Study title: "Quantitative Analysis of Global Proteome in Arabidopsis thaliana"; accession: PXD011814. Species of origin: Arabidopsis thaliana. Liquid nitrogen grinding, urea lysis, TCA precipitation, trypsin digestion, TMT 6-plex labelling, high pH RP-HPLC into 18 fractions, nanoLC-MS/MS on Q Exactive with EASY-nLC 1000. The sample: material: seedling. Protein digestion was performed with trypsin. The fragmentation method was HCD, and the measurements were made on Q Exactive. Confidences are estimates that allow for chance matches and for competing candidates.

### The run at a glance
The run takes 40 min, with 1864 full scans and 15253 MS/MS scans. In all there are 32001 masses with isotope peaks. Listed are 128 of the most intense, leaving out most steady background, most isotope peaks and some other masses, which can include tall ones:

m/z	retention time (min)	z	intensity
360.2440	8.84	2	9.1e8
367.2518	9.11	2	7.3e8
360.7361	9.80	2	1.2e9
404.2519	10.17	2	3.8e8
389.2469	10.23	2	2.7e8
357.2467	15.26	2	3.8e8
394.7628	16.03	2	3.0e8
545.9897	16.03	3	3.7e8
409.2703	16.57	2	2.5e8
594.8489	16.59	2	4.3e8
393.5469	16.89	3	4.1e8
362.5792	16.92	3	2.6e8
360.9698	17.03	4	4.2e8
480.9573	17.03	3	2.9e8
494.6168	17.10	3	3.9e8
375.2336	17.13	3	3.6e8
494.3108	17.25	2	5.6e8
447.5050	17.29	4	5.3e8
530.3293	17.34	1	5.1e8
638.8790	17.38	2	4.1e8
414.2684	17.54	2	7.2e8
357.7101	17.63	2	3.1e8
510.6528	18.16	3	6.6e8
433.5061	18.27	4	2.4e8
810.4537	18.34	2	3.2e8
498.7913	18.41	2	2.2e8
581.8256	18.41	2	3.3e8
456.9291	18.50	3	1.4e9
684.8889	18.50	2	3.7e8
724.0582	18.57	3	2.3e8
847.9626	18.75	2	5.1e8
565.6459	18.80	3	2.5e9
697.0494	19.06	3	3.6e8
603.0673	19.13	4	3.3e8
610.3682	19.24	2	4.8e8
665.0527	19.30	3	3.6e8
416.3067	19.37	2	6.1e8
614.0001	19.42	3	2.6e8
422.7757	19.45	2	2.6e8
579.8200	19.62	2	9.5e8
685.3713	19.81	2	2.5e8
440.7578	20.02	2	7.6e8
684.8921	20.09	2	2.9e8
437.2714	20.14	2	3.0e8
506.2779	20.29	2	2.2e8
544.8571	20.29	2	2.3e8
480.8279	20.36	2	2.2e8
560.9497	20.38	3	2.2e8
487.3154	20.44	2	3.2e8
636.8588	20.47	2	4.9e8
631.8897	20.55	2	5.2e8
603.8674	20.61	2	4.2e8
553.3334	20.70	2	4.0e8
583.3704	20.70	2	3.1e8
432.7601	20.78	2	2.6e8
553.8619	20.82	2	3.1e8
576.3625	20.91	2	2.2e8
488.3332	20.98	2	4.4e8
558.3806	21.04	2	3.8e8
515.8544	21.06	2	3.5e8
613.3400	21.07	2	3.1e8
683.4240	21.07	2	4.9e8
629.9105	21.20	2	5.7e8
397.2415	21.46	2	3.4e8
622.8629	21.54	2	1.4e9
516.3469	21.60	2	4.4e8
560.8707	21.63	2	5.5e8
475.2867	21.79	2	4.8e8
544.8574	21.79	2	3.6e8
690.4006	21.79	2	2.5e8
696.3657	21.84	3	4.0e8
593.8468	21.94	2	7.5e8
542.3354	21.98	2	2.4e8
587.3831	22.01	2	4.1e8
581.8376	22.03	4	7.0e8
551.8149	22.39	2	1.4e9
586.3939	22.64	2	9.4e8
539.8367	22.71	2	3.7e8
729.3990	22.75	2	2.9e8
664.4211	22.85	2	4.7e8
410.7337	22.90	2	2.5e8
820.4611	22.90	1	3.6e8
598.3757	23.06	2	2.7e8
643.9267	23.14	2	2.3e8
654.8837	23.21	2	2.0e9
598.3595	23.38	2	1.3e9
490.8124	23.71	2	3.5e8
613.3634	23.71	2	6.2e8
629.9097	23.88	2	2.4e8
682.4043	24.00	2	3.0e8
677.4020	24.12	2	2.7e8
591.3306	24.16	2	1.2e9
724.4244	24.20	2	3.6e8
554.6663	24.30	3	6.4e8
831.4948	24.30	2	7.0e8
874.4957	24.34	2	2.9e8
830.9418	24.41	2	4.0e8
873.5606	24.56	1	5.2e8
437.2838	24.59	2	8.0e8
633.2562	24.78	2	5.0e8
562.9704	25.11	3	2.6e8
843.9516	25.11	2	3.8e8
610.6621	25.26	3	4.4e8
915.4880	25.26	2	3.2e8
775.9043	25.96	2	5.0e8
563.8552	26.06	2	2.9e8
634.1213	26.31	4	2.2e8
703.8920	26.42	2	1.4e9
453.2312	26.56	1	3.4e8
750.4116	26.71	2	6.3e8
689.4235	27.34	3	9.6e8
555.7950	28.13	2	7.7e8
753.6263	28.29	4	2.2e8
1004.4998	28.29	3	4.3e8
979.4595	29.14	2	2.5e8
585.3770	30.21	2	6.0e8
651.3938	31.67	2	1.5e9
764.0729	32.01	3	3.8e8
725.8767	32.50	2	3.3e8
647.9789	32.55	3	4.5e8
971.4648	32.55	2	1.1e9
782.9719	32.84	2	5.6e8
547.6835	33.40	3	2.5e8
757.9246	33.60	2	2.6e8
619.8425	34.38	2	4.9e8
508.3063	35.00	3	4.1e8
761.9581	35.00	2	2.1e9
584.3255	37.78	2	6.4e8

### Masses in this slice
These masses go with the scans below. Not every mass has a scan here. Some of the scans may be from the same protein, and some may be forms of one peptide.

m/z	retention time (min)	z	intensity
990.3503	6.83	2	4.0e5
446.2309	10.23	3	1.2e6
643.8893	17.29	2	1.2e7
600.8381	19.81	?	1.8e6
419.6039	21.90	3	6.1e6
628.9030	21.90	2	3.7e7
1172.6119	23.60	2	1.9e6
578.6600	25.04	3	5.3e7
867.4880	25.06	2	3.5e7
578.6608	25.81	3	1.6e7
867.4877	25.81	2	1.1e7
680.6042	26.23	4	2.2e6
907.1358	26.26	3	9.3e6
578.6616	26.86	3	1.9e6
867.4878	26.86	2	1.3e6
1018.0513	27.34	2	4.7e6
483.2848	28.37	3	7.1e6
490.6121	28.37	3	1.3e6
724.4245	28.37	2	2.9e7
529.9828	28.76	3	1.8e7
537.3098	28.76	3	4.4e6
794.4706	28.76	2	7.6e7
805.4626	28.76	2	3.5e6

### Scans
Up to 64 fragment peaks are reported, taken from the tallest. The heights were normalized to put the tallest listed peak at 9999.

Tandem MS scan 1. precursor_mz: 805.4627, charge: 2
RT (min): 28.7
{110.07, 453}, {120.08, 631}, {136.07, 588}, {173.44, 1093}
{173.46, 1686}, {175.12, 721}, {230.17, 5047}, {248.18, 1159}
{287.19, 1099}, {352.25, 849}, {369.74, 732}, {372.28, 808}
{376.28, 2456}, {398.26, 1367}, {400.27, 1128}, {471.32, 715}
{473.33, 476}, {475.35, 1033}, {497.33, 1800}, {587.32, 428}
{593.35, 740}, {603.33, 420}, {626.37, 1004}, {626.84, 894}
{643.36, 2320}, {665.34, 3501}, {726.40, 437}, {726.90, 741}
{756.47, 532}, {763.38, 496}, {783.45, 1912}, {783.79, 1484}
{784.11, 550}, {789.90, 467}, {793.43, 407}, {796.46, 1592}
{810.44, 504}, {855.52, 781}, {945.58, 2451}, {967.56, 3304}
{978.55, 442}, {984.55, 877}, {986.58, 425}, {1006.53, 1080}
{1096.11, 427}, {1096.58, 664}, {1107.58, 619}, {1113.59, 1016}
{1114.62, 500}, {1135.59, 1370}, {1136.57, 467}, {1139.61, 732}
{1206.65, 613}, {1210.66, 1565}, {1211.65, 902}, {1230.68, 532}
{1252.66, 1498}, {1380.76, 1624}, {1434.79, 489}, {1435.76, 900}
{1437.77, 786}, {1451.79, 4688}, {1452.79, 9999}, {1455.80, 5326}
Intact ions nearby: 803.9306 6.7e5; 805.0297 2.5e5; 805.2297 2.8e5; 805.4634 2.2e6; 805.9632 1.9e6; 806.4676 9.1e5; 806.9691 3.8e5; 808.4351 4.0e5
Peak labels: 376.28 (y1), 475.35 (y2), 626.37 (y3), 967.56 (y6), 1139.61 (y8), 1210.66 (y9), 287.19 (b1), 400.27 (b2), 471.32 (b3), 643.36 (b5), 855.52 (b7), 984.55 (b8), 1135.59 (b9), 372.28 (a2), 1107.58 (a9), 796.46 (precursor-H2O^2), 230.17 (tag ion)
Best candidate: [TMT6plex]-GIAGDLVEEVK[TMT6plex] with a sodium ion in place of a proton (+21.982 Da) (unlocalised) [probable]
Protein: Phenylalanine--tRNA ligase, chloroplastic/mitochondrial (At3g58140, Q94K73)

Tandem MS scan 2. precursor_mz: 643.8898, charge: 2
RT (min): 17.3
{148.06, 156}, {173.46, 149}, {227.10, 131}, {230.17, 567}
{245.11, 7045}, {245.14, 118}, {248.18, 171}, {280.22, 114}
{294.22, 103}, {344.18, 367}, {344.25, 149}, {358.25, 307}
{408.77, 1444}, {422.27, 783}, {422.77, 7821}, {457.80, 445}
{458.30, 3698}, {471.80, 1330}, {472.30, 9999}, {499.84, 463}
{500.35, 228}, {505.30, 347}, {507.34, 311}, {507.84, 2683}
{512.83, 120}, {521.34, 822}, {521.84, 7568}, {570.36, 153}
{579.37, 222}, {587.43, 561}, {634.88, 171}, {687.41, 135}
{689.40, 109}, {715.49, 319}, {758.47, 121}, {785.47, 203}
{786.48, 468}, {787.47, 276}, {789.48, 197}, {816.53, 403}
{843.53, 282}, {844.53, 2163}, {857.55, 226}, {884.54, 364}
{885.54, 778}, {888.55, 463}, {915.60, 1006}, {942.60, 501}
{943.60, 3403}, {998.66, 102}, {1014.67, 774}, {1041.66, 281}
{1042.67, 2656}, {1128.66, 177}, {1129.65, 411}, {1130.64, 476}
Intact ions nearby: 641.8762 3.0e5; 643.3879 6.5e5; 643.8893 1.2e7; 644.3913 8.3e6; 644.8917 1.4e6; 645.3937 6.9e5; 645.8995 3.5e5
Peak labels: 148.06 (y1), 245.11 (y2), 344.18 (y3), 587.43 (b1), 715.49 (b2), 844.53 (b3), 943.60 (b4), 472.30 (b4^2), 1042.67 (b5), 521.84 (b5^2), 570.36 (b6^2), 227.10 (y2-H2O), 512.83 (b5-H2O^2), 816.53 (a3), 915.60 (a4), 1014.67 (a5), 634.88 (precursor-H2O^2), 230.17 (tag ion)
Best candidate: [TMT6plex]-K[TMT6plex]QEVVPE [secure]
Protein: Protein DETOXIFICATION 40 (DTX40, Q9LVD9)

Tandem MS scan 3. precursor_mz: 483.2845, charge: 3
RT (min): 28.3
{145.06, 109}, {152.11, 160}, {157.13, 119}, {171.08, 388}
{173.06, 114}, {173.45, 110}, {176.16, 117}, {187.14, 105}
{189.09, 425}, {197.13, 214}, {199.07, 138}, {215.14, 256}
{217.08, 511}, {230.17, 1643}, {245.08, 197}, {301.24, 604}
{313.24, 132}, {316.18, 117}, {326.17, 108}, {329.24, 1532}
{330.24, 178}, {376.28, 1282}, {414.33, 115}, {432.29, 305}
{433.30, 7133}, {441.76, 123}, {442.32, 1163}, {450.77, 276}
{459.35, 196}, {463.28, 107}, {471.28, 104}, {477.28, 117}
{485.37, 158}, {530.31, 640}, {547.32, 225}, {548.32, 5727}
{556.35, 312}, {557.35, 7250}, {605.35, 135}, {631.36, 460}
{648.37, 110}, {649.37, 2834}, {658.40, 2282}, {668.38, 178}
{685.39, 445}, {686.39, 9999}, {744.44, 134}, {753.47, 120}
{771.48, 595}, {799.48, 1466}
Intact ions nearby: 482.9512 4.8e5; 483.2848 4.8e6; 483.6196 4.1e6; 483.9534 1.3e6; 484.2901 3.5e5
Peak labels: 376.28 (y1), 433.30 (y2), 548.32 (y3), 649.37 (y4), 329.24 (b1), 442.32 (b2), 557.35 (b3), 686.39 (b4), 799.48 (b5), 530.31 (y3-H2O), 631.36 (y4-H2O), 316.18 (y4-H2O^2), 744.44 (y5-H2O), 668.38 (b4-H2O), 301.24 (a1), 414.33 (a2), 658.40 (a4), 771.48 (a5), 477.28 (precursor-H2O^3), 145.06 (internal DG-CO), 173.06 (internal DG), 187.14 (internal LT-CO), 189.09 (internal TD-CO), 197.13 (internal LT-H2O), 199.07 (internal TD-H2O), 215.14 (internal LT), 217.08 (internal TD), 245.08 (internal DE), 230.17 (tag ion)
Best candidate: [TMT6plex]-VLDELTDGK[TMT6plex] [secure]
Protein: Acetolactate synthase, chloroplastic (ALS, P17597)

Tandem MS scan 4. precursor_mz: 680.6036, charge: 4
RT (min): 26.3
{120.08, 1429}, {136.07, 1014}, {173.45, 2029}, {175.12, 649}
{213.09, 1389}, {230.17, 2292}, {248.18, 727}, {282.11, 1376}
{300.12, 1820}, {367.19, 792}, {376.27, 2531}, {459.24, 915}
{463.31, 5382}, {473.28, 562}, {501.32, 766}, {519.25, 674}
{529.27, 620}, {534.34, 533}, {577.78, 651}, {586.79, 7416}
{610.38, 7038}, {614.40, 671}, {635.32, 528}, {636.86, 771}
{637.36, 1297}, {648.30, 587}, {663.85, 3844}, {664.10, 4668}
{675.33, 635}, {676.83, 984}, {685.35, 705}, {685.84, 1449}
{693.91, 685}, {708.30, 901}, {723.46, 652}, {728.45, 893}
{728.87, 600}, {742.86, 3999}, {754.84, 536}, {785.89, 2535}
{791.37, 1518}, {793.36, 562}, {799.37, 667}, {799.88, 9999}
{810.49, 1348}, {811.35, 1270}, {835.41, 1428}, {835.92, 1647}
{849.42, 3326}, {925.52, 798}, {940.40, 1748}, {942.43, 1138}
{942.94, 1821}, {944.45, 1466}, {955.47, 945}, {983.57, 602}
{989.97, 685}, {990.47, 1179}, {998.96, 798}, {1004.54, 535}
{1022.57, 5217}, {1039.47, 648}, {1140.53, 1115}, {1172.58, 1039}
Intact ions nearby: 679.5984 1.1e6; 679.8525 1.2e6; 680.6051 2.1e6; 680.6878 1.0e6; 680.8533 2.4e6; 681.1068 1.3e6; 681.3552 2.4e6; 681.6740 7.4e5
Peak labels: 376.27 (y1), 463.31 (y2), 610.38 (y3), 723.46 (y4), 810.49 (y5), 925.52 (y6), 1022.57 (y7), 459.24 (b2), 529.27 (b7^2), 1172.58 (b8), 586.79 (b8^2), 635.32 (b9^2), 685.84 (b10^2), 742.86 (b11^2), 799.88 (b12^2), 849.42 (b13^2), 955.47 (b15^2), 998.96 (b16^2), 577.78 (b8-H2O^2), 676.83 (b10-H2O^2), 791.37 (b12-NH3^2), 989.97 (b16-H2O^2), 213.09 (internal DP), 282.11 (internal PDS-H2O), 300.12 (internal PDS), 120.08 (Imm-F), 230.17 (tag ion), 990.47 (b16-H2O^2 M+1)
Best candidate: [TMT6plex]-NDVVREDDPTNNVPDSIFSK[TMT6plex] [secure]
Protein: Phenylalanine--tRNA ligase, chloroplastic/mitochondrial (At3g58140, Q94K73)
Probably co-isolated: [TMT6plex]-GITINTATVEYETENR, 3+, precursor 680.69. Ions: 519.25 (y4), 614.40 (b4), 648.30 (y5), 728.45 (b5), 940.40 (y7), 1039.47 (y8)

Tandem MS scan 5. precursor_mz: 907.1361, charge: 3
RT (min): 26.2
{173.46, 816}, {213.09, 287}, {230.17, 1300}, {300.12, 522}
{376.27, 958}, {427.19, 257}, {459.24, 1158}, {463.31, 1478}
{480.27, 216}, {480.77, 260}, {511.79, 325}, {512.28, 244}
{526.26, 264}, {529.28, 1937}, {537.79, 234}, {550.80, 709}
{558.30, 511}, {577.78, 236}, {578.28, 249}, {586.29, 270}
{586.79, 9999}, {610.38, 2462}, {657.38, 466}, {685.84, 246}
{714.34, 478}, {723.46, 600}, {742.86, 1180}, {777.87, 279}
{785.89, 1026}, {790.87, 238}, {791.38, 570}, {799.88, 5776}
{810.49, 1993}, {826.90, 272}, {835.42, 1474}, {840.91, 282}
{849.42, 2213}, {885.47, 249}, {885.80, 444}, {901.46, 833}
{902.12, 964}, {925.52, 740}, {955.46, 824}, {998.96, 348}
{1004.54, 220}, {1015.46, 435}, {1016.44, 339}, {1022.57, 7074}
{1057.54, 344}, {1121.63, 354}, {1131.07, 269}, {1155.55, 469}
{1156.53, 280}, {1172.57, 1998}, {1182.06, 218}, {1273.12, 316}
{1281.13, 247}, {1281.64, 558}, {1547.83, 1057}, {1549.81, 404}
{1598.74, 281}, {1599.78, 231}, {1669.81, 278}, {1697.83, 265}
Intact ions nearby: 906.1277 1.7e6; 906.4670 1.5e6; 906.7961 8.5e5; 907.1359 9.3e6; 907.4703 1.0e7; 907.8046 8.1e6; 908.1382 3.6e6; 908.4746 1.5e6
The same neutral mass as scan 4, at another charge and at about the same time. Recurring here: scan 4's b16^2, y1, y2, y3, y4, y5, y6 and y7.
Peak labels: 376.27 (y1), 463.31 (y2), 610.38 (y3), 723.46 (y4), 810.49 (y5), 925.52 (y6), 1022.57 (y7), 511.79 (y7^2), 1121.63 (y8), 1547.83 (y12), 1131.07 (y18^2), 459.24 (b2), 558.30 (b3), 657.38 (b4), 1057.54 (b7), 529.28 (b7^2), 1172.57 (b8), 586.79 (b8^2), 685.84 (b10^2), 742.86 (b11^2), 1598.74 (b12), 799.88 (b12^2), 1697.83 (b13), 849.42 (b13^2), 955.46 (b15^2), 998.96 (b16^2), 1004.54 (y7-H2O), 1155.55 (b8-NH3), 577.78 (b8-H2O^2), 578.28 (b8-NH3^2), 790.87 (b12-H2O^2), 791.38 (b12-NH3^2), 840.91 (b13-NH3^2), 901.46 (precursor-NH3^3), 213.09 (internal DP), 300.12 (internal PDS), 427.19 (internal PTNN), 526.26 (internal PTNNV), 230.17 (tag ion)
Best candidate: [TMT6plex]-NDVVREDDPTNNVPDSIFSK[TMT6plex] [secure]
Protein: Phenylalanine--tRNA ligase, chloroplastic/mitochondrial (At3g58140, Q94K73)

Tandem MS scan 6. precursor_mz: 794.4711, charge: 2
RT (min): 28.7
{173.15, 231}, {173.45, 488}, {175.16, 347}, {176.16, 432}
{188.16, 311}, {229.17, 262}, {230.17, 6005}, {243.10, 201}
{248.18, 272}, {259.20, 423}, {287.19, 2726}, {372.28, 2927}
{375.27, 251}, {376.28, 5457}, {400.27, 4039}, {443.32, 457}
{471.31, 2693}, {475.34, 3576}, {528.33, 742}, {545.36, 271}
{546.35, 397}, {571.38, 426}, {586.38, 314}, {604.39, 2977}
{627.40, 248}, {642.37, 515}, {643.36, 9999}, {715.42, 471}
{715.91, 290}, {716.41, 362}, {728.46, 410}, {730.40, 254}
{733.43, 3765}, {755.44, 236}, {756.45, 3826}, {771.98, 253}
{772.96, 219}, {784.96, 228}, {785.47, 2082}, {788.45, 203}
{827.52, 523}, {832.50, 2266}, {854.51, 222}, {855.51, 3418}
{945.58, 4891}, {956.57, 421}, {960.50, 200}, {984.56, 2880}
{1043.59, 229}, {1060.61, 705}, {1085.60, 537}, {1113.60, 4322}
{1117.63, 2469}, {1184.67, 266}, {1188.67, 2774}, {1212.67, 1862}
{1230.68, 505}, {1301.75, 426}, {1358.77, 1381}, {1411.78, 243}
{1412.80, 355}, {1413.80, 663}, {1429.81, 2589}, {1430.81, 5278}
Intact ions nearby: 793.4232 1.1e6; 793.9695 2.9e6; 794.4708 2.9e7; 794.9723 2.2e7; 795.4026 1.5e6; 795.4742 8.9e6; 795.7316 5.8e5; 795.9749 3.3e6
Against scan 1, this peptide measures about 21.98 Da lighter. Recurring here: that scan's b1, b2, b3, b5, b7, b8, y1 and y2. Shifted by that mass: scan 1's b9 to 1113.60, y3 to 604.39, y6 to 945.58, y8 to 1117.63, y9 to 1188.67.
Peak labels: 376.28 (y1), 475.34 (y2), 604.39 (y3), 733.43 (y4), 832.50 (y5), 945.58 (y6), 1060.61 (y7), 1117.63 (y8), 1188.67 (y9), 1301.75 (y10), 287.19 (b1), 400.27 (b2), 471.31 (b3), 528.33 (b4), 643.36 (b5), 756.45 (b6), 855.51 (b7), 984.56 (b8), 1113.60 (b9), 1212.67 (b10), 586.38 (y3-H2O), 715.42 (y4-H2O), 716.41 (y4-NH3), 1043.59 (y7-NH3), 259.20 (a1), 372.28 (a2), 443.32 (a3), 827.52 (a7), 956.57 (a8), 1085.60 (a9), 1184.67 (a10), 785.47 (precursor-H2O^2), 230.17 (tag ion)
Best candidate: [TMT6plex]-GIAGDLVEEVK[TMT6plex] [secure]
Protein: Phenylalanine--tRNA ligase, chloroplastic/mitochondrial (At3g58140, Q94K73)

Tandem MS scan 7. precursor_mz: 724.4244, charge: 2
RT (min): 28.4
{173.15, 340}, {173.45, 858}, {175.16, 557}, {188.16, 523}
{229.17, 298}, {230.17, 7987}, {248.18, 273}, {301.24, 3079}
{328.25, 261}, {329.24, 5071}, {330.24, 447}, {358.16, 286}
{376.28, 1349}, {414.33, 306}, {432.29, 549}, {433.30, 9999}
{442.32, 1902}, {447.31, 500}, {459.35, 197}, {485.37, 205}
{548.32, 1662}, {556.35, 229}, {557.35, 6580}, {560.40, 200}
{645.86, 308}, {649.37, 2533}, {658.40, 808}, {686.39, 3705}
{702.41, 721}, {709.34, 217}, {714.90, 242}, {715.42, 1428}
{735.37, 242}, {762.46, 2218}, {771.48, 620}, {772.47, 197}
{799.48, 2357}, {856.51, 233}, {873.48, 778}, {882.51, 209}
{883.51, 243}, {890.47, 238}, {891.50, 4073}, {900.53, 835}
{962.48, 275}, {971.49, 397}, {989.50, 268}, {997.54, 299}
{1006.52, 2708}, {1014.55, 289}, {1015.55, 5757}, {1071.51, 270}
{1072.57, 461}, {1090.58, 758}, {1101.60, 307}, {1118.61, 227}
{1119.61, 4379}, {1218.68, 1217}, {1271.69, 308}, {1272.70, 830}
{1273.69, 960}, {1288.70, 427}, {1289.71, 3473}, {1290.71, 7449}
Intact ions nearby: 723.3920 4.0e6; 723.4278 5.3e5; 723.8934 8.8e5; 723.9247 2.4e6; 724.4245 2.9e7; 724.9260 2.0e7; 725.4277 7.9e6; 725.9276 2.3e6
Same neutral mass as scan 3, in a different charge state and at about the same time. Recurring here: that scan's b2, b3, b4, b5, y1, y2, y3 and y4.
Peak labels: 376.28 (y1), 433.30 (y2), 548.32 (y3), 649.37 (y4), 762.46 (y5), 891.50 (y6), 1006.52 (y7), 1119.61 (y8), 329.24 (b1), 442.32 (b2), 557.35 (b3), 686.39 (b4), 799.48 (b5), 900.53 (b6), 1015.55 (b7), 1072.57 (b8), 873.48 (y6-H2O), 989.50 (y7-NH3), 1101.60 (y8-H2O), 882.51 (b6-H2O), 997.54 (b7-H2O), 301.24 (a1), 414.33 (a2), 658.40 (a4), 771.48 (a5), 715.42 (precursor-H2O^2), 358.16 (internal LDE), 230.17 (tag ion)
Best candidate: [TMT6plex]-VLDELTDGK[TMT6plex] [secure]
Protein: Acetolactate synthase, chloroplastic (ALS, P17597)

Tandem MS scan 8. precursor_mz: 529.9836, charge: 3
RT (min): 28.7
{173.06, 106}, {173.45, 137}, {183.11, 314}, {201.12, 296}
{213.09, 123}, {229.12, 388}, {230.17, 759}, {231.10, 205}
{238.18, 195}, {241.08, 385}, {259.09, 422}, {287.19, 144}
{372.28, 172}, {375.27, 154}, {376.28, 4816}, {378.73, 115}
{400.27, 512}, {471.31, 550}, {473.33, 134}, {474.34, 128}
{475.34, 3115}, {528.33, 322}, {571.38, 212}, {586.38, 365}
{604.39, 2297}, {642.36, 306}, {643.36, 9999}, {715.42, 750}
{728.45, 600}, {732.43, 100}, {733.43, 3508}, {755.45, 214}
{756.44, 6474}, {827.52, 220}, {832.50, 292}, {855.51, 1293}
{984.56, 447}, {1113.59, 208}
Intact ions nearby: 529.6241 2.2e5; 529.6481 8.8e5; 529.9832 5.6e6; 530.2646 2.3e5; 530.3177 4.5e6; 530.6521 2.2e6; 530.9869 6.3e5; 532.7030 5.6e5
The same neutral mass as scan 6, at another charge and at about the same time. The peaks in common include that scan's b7, b8, b9, y1, y2, y3, y4 and y5.
Peak labels: 376.28 (y1), 475.34 (y2), 238.18 (y2^2), 604.39 (y3), 733.43 (y4), 832.50 (y5), 287.19 (b1), 400.27 (b2), 471.31 (b3), 528.33 (b4), 643.36 (b5), 756.44 (b6), 855.51 (b7), 984.56 (b8), 1113.59 (b9), 586.38 (y3-H2O), 715.42 (y4-H2O), 372.28 (a2), 728.45 (a6), 827.52 (a7), 173.06 (internal GD), 201.12 (internal DL-CO), 229.12 (internal DL), 231.10 (internal EE-CO), 241.08 (internal EE-H2O), 259.09 (internal EE), 230.17 (tag ion)
Best candidate: [TMT6plex]-GIAGDLVEEVK[TMT6plex] [secure]
Protein: Phenylalanine--tRNA ligase, chloroplastic/mitochondrial (At3g58140, Q94K73)

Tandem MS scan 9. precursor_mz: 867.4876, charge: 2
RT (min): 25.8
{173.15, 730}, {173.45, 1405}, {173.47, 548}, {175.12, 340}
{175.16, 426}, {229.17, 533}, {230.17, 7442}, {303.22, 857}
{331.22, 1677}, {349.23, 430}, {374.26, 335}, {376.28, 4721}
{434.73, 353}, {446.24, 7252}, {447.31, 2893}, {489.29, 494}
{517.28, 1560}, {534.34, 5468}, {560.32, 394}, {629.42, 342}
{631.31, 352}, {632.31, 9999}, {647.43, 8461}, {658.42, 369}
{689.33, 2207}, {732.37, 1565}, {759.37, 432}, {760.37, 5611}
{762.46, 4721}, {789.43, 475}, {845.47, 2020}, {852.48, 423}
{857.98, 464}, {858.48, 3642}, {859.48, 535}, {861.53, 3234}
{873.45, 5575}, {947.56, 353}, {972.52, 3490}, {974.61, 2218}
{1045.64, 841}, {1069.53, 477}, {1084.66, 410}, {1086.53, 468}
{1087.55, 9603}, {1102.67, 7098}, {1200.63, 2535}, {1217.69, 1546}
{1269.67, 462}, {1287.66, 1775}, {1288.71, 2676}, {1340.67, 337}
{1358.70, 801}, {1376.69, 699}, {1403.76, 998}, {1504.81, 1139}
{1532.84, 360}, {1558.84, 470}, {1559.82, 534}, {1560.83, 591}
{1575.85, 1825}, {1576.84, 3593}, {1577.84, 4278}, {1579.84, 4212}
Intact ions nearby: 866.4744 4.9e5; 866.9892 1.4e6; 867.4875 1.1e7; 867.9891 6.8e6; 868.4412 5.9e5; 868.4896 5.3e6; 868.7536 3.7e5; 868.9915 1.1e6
Peak labels: 376.28 (y1), 447.31 (y2), 534.34 (y3), 647.43 (y4), 762.46 (y5), 861.53 (y6), 974.61 (y7), 1045.64 (y8), 1102.67 (y9), 1217.69 (y10), 1403.76 (y12), 331.22 (b1), 446.24 (b2), 517.28 (b3), 632.31 (b4), 689.33 (b5), 760.37 (b6), 873.45 (b7), 972.52 (b8), 1087.55 (b9), 1200.63 (b10), 1287.66 (b11), 1358.70 (b12), 629.42 (y4-H2O), 1084.66 (y9-H2O), 1069.53 (b9-H2O), 303.22 (a1), 489.29 (a3), 732.37 (a6), 858.48 (precursor-H2O^2), 230.17 (tag ion)
Best candidate: [TMT6plex]-TDAN[Deamidated]GALVDISAK[TMT6plex] [secure]
Protein: Small ribosomal subunit protein bS1c (RPS1, Q93VC7)

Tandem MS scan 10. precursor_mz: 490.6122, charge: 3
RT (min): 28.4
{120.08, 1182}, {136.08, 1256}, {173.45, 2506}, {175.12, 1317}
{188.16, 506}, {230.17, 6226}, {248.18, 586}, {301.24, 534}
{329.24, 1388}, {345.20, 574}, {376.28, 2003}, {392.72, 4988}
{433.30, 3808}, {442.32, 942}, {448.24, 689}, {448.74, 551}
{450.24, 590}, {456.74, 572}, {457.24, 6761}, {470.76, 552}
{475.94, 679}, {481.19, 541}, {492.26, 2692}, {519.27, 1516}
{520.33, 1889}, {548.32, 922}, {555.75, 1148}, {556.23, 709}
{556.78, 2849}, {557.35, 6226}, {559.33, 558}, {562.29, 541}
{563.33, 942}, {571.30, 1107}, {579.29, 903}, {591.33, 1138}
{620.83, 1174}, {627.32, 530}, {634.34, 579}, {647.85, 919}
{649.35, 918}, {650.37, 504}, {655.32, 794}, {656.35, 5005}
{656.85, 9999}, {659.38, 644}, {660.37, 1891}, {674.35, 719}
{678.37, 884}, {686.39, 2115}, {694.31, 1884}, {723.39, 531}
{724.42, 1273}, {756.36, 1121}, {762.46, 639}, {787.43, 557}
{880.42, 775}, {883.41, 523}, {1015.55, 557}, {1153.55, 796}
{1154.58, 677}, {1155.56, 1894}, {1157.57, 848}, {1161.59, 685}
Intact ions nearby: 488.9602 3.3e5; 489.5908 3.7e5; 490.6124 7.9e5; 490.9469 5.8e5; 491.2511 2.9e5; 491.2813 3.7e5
Against scan 7, this peptide measures about 21.98 Da heavier. The peaks in common include scan 7's b1, b2, b3, b4, y1 and y2.
Peak labels: 376.28 (y1), 433.30 (y2), 392.72 (y5^2), 457.24 (y6^2), 571.30 (y8^2), 329.24 (b1), 442.32 (b2), 557.35 (b3), 686.39 (b4), 448.24 (y6-H2O^2), 448.74 (y6-NH3^2), 301.24 (a1), 481.19 (internal ELTD[Cation:Na]), 230.17 (tag ion)
Best candidate: [TMT6plex]-VLDELTDGK[TMT6plex] with a sodium ion in place of a proton (+21.982 Da) (unlocalised) [probable]
Protein: Acetolactate synthase, chloroplastic (ALS, P17597)

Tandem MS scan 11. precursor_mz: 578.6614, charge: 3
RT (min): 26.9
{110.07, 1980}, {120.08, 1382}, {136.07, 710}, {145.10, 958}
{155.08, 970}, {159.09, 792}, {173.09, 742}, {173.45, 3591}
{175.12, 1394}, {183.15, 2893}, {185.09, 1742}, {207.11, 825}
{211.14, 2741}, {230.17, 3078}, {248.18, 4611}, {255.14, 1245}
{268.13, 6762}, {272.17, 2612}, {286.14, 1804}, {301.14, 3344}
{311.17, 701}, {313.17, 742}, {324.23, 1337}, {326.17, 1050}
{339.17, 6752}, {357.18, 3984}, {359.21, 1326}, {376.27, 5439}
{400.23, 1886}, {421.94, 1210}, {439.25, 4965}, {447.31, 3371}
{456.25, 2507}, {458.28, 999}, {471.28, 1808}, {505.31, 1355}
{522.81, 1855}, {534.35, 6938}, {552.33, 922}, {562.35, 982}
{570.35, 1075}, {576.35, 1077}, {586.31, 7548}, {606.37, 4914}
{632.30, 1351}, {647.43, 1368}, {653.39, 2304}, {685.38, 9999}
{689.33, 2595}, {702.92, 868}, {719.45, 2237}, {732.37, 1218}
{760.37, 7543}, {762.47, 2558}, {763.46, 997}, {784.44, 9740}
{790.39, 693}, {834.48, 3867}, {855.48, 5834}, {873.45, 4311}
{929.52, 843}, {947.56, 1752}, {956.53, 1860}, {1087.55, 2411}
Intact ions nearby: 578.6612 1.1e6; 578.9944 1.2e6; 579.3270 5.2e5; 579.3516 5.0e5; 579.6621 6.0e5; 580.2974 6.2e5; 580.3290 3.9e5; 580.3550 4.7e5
The same neutral mass as scan 9, at another charge. Shared peaks include scan 9's b5, b6, b7, b9, y1, y2, y3 and y4.
Peak labels: 376.27 (y1), 447.31 (y2), 534.35 (y3), 647.43 (y4), 632.30 (b4), 689.33 (b5), 760.37 (b6), 873.45 (b7), 1087.55 (b9), 732.37 (a6), 357.18 (internal N[Deamidated]GAL), 230.17 (tag ion)
Best candidate: [TMT6plex]-TDAN[Deamidated]GALVDISAK[TMT6plex] [probable]
Protein: Small ribosomal subunit protein bS1c (RPS1, Q93VC7)

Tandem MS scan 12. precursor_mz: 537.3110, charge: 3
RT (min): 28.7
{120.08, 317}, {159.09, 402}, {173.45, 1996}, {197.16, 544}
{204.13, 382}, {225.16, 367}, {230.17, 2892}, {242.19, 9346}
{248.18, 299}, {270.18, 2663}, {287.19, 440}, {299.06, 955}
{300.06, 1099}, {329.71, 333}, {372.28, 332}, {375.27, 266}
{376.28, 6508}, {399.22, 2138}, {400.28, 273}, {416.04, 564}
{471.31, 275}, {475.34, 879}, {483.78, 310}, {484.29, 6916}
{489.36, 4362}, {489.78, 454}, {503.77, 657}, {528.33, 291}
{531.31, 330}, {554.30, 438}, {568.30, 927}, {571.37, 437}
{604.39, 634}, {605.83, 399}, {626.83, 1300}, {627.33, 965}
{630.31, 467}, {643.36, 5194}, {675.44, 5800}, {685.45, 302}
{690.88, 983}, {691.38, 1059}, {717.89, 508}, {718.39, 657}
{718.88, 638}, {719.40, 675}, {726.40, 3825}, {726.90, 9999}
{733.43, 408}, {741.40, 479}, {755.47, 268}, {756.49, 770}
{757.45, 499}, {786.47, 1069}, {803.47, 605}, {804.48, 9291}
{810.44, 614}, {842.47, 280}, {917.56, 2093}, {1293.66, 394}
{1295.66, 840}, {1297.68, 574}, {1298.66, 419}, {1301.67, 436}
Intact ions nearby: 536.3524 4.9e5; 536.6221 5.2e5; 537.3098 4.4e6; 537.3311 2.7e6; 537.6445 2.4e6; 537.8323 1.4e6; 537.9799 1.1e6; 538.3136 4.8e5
Same neutral mass as scan 1, at another charge and at about the same time. A modification may sit on another residue here, which would move the fragments between the two sites. Shared peaks include that scan's b1, b2, b3, b5, y1 and y2.
Peak labels: 376.28 (y1), 475.34 (y2), 604.39 (y3), 484.29 (y6^2), 605.83 (y9^2), 287.19 (b1), 400.28 (b2), 471.31 (b3), 528.33 (b4), 643.36 (b5), 372.28 (a2), 531.31 (precursor-H2O^3), 230.17 (tag ion)
Best candidate: [TMT6plex]-GIAGDLVEEVK[TMT6plex], carrying a sodium ion in place of a proton (+21.982 Da) at an undetermined site [probable]
Protein: Phenylalanine--tRNA ligase, chloroplastic/mitochondrial (At3g58140, Q94K73)

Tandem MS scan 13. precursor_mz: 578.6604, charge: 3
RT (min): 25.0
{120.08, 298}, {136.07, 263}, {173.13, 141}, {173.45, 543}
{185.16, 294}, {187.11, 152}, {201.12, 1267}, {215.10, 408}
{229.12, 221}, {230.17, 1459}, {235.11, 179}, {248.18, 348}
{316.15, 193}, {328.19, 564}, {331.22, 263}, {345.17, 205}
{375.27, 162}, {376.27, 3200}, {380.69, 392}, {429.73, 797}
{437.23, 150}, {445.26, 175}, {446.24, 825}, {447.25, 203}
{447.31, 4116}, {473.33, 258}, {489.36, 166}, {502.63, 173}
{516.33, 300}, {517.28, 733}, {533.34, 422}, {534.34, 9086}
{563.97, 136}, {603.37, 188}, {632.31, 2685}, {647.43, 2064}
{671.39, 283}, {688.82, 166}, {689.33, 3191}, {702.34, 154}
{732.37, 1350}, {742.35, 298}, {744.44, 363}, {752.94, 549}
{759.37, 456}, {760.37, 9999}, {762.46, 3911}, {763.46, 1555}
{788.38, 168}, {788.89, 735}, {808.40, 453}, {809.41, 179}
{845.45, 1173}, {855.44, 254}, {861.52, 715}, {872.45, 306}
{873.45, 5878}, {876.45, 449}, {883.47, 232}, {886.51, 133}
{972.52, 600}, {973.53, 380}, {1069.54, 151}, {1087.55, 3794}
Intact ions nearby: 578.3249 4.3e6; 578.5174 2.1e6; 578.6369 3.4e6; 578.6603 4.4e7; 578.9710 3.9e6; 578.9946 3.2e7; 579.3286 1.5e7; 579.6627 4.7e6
The same neutral mass as scan 9, at another charge. The peaks in common include that scan's b7, b8, b9, y1, y2, y3, y4 and y6.
Peak labels: 376.27 (y1), 447.31 (y2), 534.34 (y3), 647.43 (y4), 861.52 (y6), 331.22 (b1), 446.24 (b2), 517.28 (b3), 632.31 (b4), 689.33 (b5), 760.37 (b6), 873.45 (b7), 972.52 (b8), 1087.55 (b9), 516.33 (y3-H2O), 744.44 (y5-H2O), 742.35 (b6-H2O), 855.44 (b7-H2O), 1069.54 (b9-H2O), 732.37 (a6), 845.45 (a7), 173.13 (internal IS-CO), 187.11 (internal VD-CO), 201.12 (internal IS), 215.10 (internal VD), 229.12 (internal DI), 316.15 (internal DIS), 328.19 (internal LVD), 230.17 (tag ion)
Best candidate: [TMT6plex]-TDAN[Deamidated]GALVDISAK[TMT6plex] [secure]
Protein: Small ribosomal subunit protein bS1c (RPS1, Q93VC7)

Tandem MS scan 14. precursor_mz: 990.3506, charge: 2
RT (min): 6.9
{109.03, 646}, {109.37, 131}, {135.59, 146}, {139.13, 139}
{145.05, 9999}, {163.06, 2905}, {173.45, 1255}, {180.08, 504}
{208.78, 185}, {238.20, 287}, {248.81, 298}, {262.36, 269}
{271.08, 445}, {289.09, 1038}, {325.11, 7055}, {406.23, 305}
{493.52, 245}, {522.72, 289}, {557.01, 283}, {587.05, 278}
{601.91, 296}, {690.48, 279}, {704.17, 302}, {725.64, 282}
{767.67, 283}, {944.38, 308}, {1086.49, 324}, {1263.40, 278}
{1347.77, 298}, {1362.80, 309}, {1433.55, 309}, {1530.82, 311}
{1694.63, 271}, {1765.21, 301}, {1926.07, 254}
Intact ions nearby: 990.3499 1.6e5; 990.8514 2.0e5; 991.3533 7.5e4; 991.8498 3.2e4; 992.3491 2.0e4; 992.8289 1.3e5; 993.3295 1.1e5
Peak labels: nothing assigned
Best candidate: unassigned

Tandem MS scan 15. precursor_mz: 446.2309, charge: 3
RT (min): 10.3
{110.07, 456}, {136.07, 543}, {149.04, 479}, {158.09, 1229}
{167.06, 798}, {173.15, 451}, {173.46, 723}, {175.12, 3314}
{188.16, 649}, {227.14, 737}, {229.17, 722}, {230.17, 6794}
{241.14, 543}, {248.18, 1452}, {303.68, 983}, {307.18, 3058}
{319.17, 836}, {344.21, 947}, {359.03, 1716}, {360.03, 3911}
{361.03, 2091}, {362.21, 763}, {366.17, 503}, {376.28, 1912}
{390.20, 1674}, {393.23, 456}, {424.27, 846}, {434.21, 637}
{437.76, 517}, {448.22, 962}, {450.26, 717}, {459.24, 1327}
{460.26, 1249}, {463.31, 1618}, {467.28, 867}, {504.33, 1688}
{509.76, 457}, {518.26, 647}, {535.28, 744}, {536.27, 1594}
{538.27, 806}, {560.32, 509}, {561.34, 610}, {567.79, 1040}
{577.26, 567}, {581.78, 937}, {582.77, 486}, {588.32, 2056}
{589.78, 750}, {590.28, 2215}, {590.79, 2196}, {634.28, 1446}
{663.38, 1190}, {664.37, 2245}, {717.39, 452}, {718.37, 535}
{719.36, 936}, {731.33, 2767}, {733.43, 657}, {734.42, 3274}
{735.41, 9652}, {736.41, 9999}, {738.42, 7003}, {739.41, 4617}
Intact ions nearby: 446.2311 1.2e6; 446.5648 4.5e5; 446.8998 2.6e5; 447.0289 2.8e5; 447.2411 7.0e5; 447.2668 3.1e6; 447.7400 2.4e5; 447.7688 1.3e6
Peak labels: 175.12 (y1), 319.17 (y3), 448.22 (y4), 577.26 (y5), 634.28 (y6), 731.33 (y7), 366.17 (y7^2), 393.23 (b1), 450.26 (b2), 303.68 (b3^2), 509.76 (b7^2), 538.27 (b8^2), 581.78 (b9^2), 158.09 (y1-NH3), 136.07 (Imm-Y), 230.17 (tag ion)
Best candidate: [TMT6plex]-YGRPGEEGSR [secure]
Protein: Zinc finger CCCH domain-containing protein 34 (At3g06410, Q9SQU4)

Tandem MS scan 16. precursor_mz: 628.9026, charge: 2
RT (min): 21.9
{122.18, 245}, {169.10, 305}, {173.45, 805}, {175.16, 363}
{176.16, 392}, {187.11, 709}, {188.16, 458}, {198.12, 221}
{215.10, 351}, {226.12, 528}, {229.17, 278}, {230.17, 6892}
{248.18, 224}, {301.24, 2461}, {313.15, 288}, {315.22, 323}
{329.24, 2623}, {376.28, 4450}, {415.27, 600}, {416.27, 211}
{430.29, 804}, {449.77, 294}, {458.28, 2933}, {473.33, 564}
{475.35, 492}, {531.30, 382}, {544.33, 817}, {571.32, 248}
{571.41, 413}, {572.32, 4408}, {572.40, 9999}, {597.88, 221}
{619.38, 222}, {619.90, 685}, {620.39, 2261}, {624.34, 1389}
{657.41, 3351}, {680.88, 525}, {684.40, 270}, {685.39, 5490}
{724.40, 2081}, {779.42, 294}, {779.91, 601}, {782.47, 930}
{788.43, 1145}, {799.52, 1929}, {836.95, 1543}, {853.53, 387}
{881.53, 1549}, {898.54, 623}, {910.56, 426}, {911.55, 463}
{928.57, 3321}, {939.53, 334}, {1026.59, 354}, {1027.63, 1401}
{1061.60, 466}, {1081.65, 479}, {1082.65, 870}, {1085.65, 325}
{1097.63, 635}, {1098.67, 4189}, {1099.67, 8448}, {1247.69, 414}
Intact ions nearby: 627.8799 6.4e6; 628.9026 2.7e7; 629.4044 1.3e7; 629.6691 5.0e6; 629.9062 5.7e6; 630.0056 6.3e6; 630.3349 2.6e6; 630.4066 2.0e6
Peak labels: 376.28 (y1), 475.35 (y2), 572.40 (y3), 799.52 (y5), 928.57 (y6), 329.24 (b1), 458.28 (b2), 572.32 (b3), 782.47 (b5), 881.53 (b6), 910.56 (y6-H2O), 911.55 (y6-NH3), 301.24 (a1), 430.29 (a2), 544.33 (a3), 853.53 (a6), 619.90 (precursor-H2O^2), 620.39 (precursor-NH3^2), 230.17 (tag ion)
Best candidate: [TMT6plex]-VENLPVK[TMT6plex] [probable]
Protein: Acetolactate synthase, chloroplastic (ALS, P17597)

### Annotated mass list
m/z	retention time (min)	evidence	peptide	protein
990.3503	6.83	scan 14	not assigned	-
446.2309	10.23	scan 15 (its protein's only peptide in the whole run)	[TMT6plex]-YGRPGEEGSR	At3g06410 (rests on one peptide)
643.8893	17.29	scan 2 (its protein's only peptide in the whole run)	[TMT6plex]-K[TMT6plex]QEVVPE	DTX40 (rests on one peptide)
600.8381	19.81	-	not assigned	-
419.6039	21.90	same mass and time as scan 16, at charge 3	[TMT6plex]-VENLPVK[TMT6plex]	ALS
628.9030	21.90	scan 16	[TMT6plex]-VENLPVK[TMT6plex]	ALS
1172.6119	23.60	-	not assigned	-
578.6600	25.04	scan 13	[TMT6plex]-TDAN[Deamidated]GALVDISAK[TMT6plex]	RPS1
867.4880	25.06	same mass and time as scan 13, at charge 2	[TMT6plex]-TDAN[Deamidated]GALVDISAK[TMT6plex]	RPS1
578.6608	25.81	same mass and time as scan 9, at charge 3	[TMT6plex]-TDAN[Deamidated]GALVDISAK[TMT6plex]	RPS1
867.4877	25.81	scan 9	[TMT6plex]-TDAN[Deamidated]GALVDISAK[TMT6plex]	RPS1
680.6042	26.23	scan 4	[TMT6plex]-NDVVREDDPTNNVPDSIFSK[TMT6plex]	At3g58140
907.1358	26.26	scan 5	[TMT6plex]-NDVVREDDPTNNVPDSIFSK[TMT6plex]	At3g58140
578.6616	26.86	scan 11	[TMT6plex]-TDAN[Deamidated]GALVDISAK[TMT6plex]	RPS1
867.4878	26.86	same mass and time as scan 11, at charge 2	[TMT6plex]-TDAN[Deamidated]GALVDISAK[TMT6plex]	RPS1
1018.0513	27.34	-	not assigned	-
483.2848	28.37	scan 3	[TMT6plex]-VLDELTDGK[TMT6plex]	ALS
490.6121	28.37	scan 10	[TMT6plex]-VLDELTDGK[TMT6plex] with a sodium ion in place of a proton (+21.982 Da) (unlocalised)	ALS
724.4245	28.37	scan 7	[TMT6plex]-VLDELTDGK[TMT6plex]	ALS
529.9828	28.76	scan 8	[TMT6plex]-GIAGDLVEEVK[TMT6plex]	At3g58140
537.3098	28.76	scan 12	[TMT6plex]-GIAGDLVEEVK[TMT6plex] + a sodium ion in place of a proton (+21.982 Da) (site open)	At3g58140
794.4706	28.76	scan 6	[TMT6plex]-GIAGDLVEEVK[TMT6plex]	At3g58140
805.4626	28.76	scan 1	[TMT6plex]-GIAGDLVEEVK[TMT6plex] with a sodium ion in place of a proton (+21.982 Da); the site is not settled	At3g58140

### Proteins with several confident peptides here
- Scans 1, 4, 5, 6, 8 and 12: 2 peptides of Phenylalanine--tRNA ligase, chloroplastic/mitochondrial (At3g58140, Q94K73). These scans cover residues 65-84 and 366-376 of its 429 residues.
- Scans 3, 7, 10 and 16: 2 peptides of Acetolactate synthase, chloroplastic (ALS, P17597). These scans cover residues 470-478 and 553-559 of its 670 residues.